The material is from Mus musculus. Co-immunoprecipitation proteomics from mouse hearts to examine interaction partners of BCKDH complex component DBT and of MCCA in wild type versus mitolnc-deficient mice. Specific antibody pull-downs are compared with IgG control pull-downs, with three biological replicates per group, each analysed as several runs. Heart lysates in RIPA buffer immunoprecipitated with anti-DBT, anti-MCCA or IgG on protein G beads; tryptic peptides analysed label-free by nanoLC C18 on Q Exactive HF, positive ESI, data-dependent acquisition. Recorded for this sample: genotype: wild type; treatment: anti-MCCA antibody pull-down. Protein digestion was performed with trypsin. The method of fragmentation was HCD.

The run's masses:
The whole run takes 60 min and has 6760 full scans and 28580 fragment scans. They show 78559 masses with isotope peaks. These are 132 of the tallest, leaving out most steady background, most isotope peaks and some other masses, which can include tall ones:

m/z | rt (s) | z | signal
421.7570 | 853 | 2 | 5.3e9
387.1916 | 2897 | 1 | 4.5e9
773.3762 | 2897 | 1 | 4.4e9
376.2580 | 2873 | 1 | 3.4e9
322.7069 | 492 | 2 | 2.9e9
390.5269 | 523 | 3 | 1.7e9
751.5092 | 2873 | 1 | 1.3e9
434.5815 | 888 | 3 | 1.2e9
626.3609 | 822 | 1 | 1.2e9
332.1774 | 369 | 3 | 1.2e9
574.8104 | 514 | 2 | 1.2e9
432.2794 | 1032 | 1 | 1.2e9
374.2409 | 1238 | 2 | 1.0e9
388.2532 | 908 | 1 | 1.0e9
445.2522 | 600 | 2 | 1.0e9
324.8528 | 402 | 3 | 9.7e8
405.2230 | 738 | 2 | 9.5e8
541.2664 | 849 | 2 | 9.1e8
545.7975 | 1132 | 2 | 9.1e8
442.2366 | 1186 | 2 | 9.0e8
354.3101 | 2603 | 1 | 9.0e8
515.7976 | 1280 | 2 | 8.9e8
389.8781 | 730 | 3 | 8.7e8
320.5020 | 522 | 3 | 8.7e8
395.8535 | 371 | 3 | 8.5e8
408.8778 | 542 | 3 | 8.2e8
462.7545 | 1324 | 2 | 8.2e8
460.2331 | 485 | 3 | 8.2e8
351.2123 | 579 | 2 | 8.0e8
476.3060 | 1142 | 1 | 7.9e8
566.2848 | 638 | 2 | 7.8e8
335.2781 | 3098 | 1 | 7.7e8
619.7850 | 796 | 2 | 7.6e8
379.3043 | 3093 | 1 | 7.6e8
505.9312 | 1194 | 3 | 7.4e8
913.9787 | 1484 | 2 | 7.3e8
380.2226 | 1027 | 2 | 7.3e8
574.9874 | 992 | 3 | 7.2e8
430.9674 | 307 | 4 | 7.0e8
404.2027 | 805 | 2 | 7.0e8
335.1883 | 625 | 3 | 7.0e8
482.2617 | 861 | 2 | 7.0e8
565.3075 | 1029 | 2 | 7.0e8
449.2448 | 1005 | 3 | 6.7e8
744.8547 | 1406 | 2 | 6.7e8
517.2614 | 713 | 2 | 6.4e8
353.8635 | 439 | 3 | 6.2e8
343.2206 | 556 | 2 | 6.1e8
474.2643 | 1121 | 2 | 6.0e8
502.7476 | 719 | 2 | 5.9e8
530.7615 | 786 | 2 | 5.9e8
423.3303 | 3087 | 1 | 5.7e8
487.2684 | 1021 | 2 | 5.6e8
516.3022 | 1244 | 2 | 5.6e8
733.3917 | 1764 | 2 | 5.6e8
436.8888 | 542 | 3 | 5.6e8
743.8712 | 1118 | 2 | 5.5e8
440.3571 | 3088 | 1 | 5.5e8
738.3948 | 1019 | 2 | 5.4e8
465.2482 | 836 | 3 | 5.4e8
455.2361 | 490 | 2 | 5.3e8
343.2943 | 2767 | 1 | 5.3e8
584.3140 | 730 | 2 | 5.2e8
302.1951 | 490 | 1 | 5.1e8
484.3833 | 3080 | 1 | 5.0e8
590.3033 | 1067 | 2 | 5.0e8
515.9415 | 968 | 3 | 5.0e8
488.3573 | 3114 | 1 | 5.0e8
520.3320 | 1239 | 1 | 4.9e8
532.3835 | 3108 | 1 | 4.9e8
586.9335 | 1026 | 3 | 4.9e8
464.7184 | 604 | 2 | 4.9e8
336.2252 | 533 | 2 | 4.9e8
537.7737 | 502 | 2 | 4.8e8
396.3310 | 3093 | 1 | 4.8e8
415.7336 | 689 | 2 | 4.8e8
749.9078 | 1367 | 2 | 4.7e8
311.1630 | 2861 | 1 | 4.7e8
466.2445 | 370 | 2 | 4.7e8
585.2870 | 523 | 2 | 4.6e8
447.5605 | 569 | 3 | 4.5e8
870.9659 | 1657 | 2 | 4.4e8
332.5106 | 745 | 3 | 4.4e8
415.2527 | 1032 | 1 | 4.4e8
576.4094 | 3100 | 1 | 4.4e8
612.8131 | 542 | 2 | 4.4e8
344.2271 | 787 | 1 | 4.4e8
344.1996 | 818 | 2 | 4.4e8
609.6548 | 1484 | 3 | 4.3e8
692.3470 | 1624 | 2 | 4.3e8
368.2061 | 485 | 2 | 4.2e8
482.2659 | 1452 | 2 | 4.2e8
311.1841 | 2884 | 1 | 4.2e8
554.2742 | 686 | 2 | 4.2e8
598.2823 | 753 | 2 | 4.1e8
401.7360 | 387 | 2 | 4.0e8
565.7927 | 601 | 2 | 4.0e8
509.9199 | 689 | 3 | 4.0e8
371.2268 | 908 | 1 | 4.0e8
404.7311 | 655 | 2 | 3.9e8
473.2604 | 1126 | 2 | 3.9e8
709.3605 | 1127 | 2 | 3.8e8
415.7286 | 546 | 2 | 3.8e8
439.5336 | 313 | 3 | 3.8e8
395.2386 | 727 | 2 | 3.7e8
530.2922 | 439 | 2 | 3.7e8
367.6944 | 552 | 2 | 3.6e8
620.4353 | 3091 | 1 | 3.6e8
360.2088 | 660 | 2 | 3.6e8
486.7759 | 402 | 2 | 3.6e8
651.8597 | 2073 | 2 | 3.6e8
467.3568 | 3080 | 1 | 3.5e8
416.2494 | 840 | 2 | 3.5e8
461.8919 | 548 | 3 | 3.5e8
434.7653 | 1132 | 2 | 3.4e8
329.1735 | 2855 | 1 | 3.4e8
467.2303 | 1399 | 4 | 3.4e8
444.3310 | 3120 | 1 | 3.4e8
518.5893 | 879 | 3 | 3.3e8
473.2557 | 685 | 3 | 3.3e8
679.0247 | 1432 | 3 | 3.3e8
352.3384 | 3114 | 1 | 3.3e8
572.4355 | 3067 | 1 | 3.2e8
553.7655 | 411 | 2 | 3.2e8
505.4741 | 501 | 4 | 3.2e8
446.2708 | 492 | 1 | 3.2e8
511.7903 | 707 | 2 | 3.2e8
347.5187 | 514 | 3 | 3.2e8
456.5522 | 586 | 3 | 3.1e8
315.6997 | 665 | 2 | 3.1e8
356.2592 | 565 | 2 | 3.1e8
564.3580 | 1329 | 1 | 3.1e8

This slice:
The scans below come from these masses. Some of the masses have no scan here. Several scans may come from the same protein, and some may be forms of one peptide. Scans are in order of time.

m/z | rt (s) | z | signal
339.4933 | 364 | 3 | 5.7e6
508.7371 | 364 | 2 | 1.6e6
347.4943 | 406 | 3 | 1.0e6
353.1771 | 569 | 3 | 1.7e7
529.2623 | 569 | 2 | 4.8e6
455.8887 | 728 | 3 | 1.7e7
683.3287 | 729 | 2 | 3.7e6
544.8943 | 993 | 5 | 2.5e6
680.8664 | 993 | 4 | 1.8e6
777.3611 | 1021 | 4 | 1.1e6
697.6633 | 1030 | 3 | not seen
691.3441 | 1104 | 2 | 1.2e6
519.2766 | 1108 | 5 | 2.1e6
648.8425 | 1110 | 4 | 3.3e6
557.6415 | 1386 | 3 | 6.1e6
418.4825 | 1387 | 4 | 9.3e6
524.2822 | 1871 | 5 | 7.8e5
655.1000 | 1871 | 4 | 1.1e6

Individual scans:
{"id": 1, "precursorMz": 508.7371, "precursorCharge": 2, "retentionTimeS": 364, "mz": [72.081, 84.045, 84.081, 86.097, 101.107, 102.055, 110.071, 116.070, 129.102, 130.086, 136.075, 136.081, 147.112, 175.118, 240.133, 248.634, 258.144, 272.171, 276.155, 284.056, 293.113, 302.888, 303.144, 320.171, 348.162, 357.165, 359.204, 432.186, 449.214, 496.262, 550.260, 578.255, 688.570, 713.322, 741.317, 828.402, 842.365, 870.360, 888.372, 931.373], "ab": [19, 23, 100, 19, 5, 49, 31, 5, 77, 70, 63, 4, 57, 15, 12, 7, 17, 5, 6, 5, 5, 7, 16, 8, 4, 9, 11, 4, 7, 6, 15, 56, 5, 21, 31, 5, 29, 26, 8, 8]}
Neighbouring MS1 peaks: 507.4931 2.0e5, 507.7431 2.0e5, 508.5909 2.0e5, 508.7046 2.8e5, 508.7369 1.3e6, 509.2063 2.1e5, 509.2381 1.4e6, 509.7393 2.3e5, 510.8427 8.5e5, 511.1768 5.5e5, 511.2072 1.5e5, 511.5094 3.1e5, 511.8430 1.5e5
Peptide call: YREEYEK
P(correct): 0.99
Source protein: Nebulette (Nebl, B7ZCI2)
Identified fragments: 84.081 -> Imm-K-NH3 | 129.102 -> y1-H2O | 130.086 -> y1-NH3 | 136.075 -> Imm-Y | 147.112 -> y1 | 578.255 -> b4 | 102.055 -> Imm-E | 741.317 -> b5 | 842.365 -> a6 | 870.360 -> b6 | 84.045 -> Imm-E-H2O | 713.322 -> a5 | 258.144 -> y2-H2O | 303.144 -> b2-NH3 | 550.260 -> a4 | 320.171 -> b2 | 449.214 -> b3 | 276.155 -> y2 | 293.113 -> int. EY | 101.107 -> Imm-K | 432.186 -> b3-NH3

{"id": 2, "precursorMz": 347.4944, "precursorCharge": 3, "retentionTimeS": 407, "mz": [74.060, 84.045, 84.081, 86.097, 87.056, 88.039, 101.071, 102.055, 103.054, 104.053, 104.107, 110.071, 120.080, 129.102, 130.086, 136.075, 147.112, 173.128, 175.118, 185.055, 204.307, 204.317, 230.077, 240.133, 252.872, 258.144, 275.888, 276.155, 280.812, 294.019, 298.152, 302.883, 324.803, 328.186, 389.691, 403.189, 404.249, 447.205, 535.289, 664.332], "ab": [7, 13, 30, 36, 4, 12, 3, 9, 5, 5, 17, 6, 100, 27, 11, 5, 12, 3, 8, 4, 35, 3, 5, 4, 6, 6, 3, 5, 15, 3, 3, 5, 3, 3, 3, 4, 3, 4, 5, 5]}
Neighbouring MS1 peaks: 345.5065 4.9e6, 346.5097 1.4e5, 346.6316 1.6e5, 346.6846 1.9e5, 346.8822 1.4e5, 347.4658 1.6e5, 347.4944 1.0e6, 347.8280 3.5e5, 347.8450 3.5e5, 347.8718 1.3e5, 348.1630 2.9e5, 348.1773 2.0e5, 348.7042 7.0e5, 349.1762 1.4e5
Peptide call: FDNEMKEK
P(correct): 0.99
Source protein: Nebulette (Nebl, B7ZCI2)
Identified fragments: 120.080 -> Imm-F | 84.081 -> Imm-K-NH3 | 129.102 -> y1-H2O | 84.045 -> Imm-E-H2O | 88.039 -> Imm-D | 147.112 -> y1 | 130.086 -> y1-NH3 | 102.055 -> Imm-E | 74.060 -> y1^2 | 258.144 -> y2-H2O | 104.053 -> Imm-M | 664.332 -> y5 | 276.155 -> y2 | 535.289 -> y4 | 87.056 -> Imm-N | 447.205 -> y7^2 | 404.249 -> y3 | 389.691 -> y6^2

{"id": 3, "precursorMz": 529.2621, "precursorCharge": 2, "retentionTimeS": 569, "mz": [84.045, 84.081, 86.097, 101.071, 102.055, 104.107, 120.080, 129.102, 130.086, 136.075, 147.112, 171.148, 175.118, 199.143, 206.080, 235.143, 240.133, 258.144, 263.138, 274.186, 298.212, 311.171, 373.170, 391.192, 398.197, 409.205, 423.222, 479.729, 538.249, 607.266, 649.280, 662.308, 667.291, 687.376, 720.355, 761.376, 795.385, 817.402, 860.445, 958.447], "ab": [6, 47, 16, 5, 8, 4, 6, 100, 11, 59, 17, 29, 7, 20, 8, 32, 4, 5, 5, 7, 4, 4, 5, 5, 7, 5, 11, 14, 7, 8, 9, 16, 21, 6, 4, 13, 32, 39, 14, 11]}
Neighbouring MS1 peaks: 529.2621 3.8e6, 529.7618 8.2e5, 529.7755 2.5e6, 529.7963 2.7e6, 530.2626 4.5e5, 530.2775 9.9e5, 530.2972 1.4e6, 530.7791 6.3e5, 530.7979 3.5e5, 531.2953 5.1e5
Peptide call: VYKEDFEK
P(correct): 0.99
Source protein: Nebulette (Nebl, B7ZCI2)
Identified fragments: 129.102 -> y1-H2O | 136.075 -> Imm-Y | 84.081 -> Imm-K-NH3 | 235.143 -> a2 | 795.385 -> y6 | 667.291 -> y5 | 147.112 -> y1 | 479.729 -> y7^2 | 423.222 -> y3 | 958.447 -> y7 | 130.086 -> y1-NH3 | 649.280 -> y5-H2O | 102.055 -> Imm-E | 538.249 -> y4 | 398.197 -> y6^2 | 120.080 -> Imm-F | 84.045 -> Imm-E-H2O | 258.144 -> y2-H2O | 373.170 -> int. KED | 263.138 -> b2

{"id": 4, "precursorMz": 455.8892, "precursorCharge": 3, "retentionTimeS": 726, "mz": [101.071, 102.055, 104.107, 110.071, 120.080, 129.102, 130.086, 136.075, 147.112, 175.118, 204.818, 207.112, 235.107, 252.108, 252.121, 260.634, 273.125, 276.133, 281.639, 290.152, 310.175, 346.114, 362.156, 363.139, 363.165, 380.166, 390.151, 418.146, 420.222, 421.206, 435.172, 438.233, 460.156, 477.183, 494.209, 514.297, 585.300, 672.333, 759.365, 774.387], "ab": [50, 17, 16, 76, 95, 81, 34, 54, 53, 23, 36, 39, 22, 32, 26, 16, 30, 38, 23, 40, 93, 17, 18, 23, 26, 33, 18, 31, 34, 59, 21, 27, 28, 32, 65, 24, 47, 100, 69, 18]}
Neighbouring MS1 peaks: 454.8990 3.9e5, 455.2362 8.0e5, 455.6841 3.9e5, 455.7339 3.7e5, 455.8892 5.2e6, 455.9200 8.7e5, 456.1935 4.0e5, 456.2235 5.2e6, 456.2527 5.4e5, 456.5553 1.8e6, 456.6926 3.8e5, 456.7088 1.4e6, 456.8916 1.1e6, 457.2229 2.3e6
Peptide call: NQHNISSFQYK
P(correct): 0.99
Source protein: a variant or close relative of Nebulette (Nebl, B7ZCI2)
Identified fragments: 672.333 -> y5 | 120.080 -> Imm-F | 310.175 -> y2 | 129.102 -> y1-H2O | 110.071 -> Imm-H | 759.365 -> y6 | 494.209 -> b4 | 421.206 -> y3-NH3 | 136.075 -> Imm-Y | 147.112 -> y1 | 101.071 -> Imm-Q | 585.300 -> y4 | 207.112 -> int. SF-CO | 276.133 -> int. FQ | 420.222 -> y3-H2O | 130.086 -> y1-NH3 | 380.166 -> b3 | 252.108 -> int. HN | 477.183 -> b4-NH3 | 438.233 -> y3 | 363.165 -> int. SFQ | 363.139 -> b3-NH3 | 235.107 -> int. SF | 362.156 -> b3-H2O

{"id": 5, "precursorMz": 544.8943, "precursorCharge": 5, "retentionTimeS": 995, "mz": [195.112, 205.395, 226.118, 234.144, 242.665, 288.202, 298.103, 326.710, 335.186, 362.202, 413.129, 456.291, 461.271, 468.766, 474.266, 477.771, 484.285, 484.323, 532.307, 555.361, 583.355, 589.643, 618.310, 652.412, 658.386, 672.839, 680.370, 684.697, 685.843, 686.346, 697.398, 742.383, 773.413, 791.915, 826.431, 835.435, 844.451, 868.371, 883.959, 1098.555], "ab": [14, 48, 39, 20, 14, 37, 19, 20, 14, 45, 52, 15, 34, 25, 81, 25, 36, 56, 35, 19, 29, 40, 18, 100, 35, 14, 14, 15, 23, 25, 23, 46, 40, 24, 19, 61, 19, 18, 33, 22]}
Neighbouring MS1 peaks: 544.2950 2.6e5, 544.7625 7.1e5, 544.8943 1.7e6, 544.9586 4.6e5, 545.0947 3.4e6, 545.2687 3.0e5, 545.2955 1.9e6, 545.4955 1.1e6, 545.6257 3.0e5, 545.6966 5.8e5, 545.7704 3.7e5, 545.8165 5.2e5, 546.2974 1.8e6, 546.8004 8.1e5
Peptide call: KGQGIVNKEPSVIGRPDFEHAVGASK
P(correct): 0.99
Source protein: Nebulette (Nebl, B7ZCI2)
Identified fragments: 835.435 -> y16^2 | 742.383 -> y14^2 | 362.202 -> y4 | 589.643 -> y17^3 | 484.285 -> b5 | 532.307 -> y6 | 461.271 -> y5 | 883.959 -> y17^2 | 583.355 -> b6 | 468.766 -> b9-H2O^2 | 477.771 -> b9^2 | 686.346 -> y13^2 13C | 791.915 -> y15^2 | 685.843 -> y13^2 | 697.398 -> b7 | 234.144 -> y2 | 555.361 -> a6 | 826.431 -> y16-H2O^2 | 456.291 -> a5 | 684.697 -> b19^3 | 335.186 -> y7^2 | 680.370 -> b7-NH3

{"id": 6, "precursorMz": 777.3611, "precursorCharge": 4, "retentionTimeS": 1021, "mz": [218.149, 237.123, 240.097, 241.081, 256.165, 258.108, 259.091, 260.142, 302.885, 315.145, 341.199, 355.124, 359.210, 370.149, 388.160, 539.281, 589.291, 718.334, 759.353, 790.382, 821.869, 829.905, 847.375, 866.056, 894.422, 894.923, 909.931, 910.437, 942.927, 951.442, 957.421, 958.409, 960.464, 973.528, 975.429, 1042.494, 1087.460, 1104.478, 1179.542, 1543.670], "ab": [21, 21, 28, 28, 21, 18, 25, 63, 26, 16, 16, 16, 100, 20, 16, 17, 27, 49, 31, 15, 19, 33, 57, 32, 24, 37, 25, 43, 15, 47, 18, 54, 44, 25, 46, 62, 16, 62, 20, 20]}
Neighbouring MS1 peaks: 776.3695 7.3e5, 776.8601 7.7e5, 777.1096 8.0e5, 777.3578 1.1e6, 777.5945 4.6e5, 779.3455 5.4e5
Peptide call: MKVPVSGDVKEETEEENVEQEENQEAK isolated at M+2
P(correct): 0.90
Source protein: Nebulette (Nebl, B7ZCI2)
Identified fragments: 359.210 -> b3 | 260.142 -> b2 | 1104.478 -> y9 | 847.375 -> y7 | 958.409 -> y8-NH3 | 718.334 -> y6 | 951.442 -> b17^2 | 975.429 -> y8 | 894.923 -> b16^2 13C | 829.905 -> b15^2 | 240.097 -> int. EQ-H2O | 241.081 -> int. EE-H2O | 589.291 -> y5 | 259.091 -> int. EE | 894.422 -> b16^2 | 218.149 -> y2 | 258.108 -> int. EQ | 957.421 -> y8-H2O | 341.199 -> b3-H2O | 1087.460 -> y9-NH3 | 942.927 -> b17-NH3^2

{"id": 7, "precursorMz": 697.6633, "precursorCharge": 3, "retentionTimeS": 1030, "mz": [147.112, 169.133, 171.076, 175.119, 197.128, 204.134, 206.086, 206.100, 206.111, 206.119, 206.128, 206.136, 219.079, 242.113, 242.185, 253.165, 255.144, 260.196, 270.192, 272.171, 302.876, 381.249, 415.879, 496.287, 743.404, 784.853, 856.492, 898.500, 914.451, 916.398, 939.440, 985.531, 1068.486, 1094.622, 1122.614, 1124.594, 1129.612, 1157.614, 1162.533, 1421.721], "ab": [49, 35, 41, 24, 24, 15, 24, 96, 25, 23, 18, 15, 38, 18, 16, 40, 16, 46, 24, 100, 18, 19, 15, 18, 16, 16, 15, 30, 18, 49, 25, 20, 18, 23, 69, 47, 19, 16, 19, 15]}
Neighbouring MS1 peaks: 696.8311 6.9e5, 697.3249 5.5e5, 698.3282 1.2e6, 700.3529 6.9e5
Peptide call: DMQGTHTYTAELDRPDIK
P(correct): 0.90
Source protein: Nebulette (Nebl, B7ZCI2)
Identified fragments: 147.112 -> y1 | 916.398 -> b16^2 | 260.196 -> y2 | 219.079 -> a2 | 985.531 -> y8 | 914.451 -> y16-NH3^2 | 242.185 -> y2-H2O | 1157.614 -> y10 | 743.404 -> y6 | 1421.721 -> y12 | 856.492 -> y7

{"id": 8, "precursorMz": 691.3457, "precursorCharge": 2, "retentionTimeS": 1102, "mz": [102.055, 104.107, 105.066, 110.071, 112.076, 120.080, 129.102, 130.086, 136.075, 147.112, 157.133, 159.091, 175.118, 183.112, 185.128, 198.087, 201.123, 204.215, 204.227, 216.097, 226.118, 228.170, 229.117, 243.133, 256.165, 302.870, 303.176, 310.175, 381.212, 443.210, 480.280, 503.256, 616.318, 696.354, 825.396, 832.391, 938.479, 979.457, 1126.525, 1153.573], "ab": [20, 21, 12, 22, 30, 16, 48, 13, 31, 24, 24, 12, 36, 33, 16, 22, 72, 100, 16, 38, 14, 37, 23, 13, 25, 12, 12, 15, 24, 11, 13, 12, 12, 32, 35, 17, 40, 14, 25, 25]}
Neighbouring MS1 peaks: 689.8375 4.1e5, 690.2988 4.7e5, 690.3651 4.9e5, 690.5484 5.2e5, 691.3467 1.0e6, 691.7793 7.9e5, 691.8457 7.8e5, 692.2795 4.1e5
Peptide call: EVSQLQ[Deamidated]SEVAYK
P(correct): 0.99
Source protein: Nebulette (Nebl, B7ZCI2)
Identified fragments: 201.123 -> a2 | 129.102 -> y1-H2O | 938.479 -> y8 | 825.396 -> y7 | 696.354 -> y6 | 136.075 -> Imm-Y | 1153.573 -> y10 | 381.212 -> y3 | 147.112 -> y1 | 229.117 -> b2 | 102.055 -> a1 | 310.175 -> y2 | 480.280 -> y4 | 130.086 -> y1-NH3

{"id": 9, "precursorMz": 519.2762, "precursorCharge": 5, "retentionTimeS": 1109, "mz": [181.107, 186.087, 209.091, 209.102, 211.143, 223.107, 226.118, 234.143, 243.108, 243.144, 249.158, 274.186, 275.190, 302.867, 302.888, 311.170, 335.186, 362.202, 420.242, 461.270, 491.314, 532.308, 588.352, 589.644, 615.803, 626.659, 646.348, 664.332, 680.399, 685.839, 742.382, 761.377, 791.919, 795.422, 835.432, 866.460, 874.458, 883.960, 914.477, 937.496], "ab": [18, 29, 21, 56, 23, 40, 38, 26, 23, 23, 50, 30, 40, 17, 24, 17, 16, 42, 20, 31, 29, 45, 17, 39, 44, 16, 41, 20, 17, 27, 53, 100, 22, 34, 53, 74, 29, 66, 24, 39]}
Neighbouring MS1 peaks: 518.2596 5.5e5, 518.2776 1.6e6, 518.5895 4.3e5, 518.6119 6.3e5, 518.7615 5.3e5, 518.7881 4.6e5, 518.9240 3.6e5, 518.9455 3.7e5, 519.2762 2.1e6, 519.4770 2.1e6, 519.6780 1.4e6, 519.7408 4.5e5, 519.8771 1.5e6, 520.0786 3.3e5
Compared with scan 5, the neutral mass is about 128.09 Da lighter. Shared peaks include that scan's y6, y7^2, y13^2, y14^2, y15^2, y16^2, y17^2 and y17^3.
Peptide call: GQGIVNKEPSVIGRPDFEHAVGASK
P(correct): 0.99
Source protein: Nebulette (Nebl, B7ZCI2)
Identified fragments: 883.960 -> y17^2 | 742.382 -> y14^2 | 835.432 -> y16^2 | 532.308 -> y6 | 362.202 -> y4 | 589.644 -> y17^3 | 461.270 -> y5 | 186.087 -> b2 | 685.839 -> y13^2 | 234.143 -> y2 | 243.108 -> b3 | 791.919 -> y15^2 | 335.186 -> y7^2

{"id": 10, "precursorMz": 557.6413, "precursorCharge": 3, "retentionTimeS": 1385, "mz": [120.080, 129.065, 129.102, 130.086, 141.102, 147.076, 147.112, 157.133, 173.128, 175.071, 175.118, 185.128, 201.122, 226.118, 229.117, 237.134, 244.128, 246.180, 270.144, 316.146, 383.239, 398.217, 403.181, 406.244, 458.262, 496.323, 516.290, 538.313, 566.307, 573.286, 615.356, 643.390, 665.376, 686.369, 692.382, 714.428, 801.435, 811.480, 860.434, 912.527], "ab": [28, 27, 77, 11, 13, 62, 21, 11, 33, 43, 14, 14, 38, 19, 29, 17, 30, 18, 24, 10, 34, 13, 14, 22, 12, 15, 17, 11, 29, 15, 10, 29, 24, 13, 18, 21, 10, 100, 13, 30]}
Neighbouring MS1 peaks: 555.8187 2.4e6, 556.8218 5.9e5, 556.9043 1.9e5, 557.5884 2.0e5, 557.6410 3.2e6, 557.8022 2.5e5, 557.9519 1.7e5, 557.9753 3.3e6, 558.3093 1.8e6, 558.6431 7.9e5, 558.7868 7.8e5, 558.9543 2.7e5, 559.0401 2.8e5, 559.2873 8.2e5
Peptide call: SSLDLDKTPAFLHVK
P(correct): 0.99
Source protein: Nebulette (Nebl, B7ZCI2)
Identified fragments: 811.480 -> y7 | 129.102 -> y1-H2O | 147.076 -> a2 | 175.071 -> b2 | 201.122 -> int. SL | 383.239 -> y3 | 173.128 -> int. SL-CO | 244.128 -> int. DK | 912.527 -> y8 | 643.390 -> y5 | 566.307 -> int. PAFLH | 229.117 -> int. LD | 120.080 -> Imm-F | 665.376 -> int. PAFLHV | 270.144 -> b3-H2O | 406.244 -> y7^2 | 714.428 -> y6 | 147.112 -> y1 | 246.180 -> y2 | 692.382 -> y12^2 | 237.134 -> int. HV | 496.323 -> y4 | 403.181 -> b4 | 398.217 -> int. FLH | 860.434 -> b8 | 458.262 -> int. LDKT | 130.086 -> y1-NH3

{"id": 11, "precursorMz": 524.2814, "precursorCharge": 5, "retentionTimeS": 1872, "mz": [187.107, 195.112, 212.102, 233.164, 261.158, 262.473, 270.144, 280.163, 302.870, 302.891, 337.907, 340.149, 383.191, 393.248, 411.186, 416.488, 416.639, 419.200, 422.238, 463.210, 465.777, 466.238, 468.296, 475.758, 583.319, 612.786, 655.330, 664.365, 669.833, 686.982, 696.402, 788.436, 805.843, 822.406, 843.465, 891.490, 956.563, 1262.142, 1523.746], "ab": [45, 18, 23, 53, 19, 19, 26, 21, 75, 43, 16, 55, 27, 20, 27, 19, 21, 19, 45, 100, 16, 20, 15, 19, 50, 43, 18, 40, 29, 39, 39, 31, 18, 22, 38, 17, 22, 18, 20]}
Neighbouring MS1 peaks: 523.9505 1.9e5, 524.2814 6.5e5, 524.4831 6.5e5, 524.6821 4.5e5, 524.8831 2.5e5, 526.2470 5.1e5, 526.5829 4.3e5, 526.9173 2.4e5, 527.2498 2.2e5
Peptide call: DVQAM[Oxidation]HKPVSDLPNLLFLDHALK
P(correct): 0.90
Source protein: Nebulette (Nebl, B7ZCI2)
Identified fragments: 583.319 -> y5 | 187.107 -> a2 | 422.238 -> y7^2 | 612.786 -> b11^2 | 696.402 -> y6 | 843.465 -> y7 | 956.563 -> y8 | 822.406 -> b15-H2O^2 | 195.112 -> y5^3 | 468.296 -> y4

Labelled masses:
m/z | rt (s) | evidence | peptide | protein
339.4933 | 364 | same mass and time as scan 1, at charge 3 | YREEYEK | Nebl
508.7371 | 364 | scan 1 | YREEYEK | Nebl
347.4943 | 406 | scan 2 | FDNEMKEK | Nebl
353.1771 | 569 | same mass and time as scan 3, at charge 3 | VYKEDFEK | Nebl
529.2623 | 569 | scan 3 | VYKEDFEK | Nebl
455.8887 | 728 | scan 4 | NQHNISSFQYK | a variant or close relative of Nebl
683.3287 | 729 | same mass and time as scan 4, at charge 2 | NQHNISSFQYK | a variant or close relative of Nebl
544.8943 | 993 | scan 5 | KGQGIVNKEPSVIGRPDFEHAVGASK | Nebl
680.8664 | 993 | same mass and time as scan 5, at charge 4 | KGQGIVNKEPSVIGRPDFEHAVGASK | Nebl
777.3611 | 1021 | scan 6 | MKVPVSGDVKEETEEENVEQEENQEAK isolated at M+2 | Nebl
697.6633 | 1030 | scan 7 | DMQGTHTYTAELDRPDIK | Nebl
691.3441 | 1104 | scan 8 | EVSQLQ[Deamidated]SEVAYK | Nebl
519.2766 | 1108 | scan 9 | GQGIVNKEPSVIGRPDFEHAVGASK | Nebl
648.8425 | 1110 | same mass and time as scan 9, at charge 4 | GQGIVNKEPSVIGRPDFEHAVGASK | Nebl
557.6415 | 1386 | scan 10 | SSLDLDKTPAFLHVK | Nebl
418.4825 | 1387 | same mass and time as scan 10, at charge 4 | SSLDLDKTPAFLHVK | Nebl
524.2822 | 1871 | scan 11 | DVQAM[Oxidation]HKPVSDLPNLLFLDHALK | Nebl
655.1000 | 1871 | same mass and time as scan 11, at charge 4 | DVQAM[Oxidation]HKPVSDLPNLLFLDHALK | Nebl

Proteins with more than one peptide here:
- Scans 1, 2, 3, 4, 5, 6, 7, 8, 9, 10 and 11: 11 peptides of Nebulette (Nebl, B7ZCI2) or of its close relatives.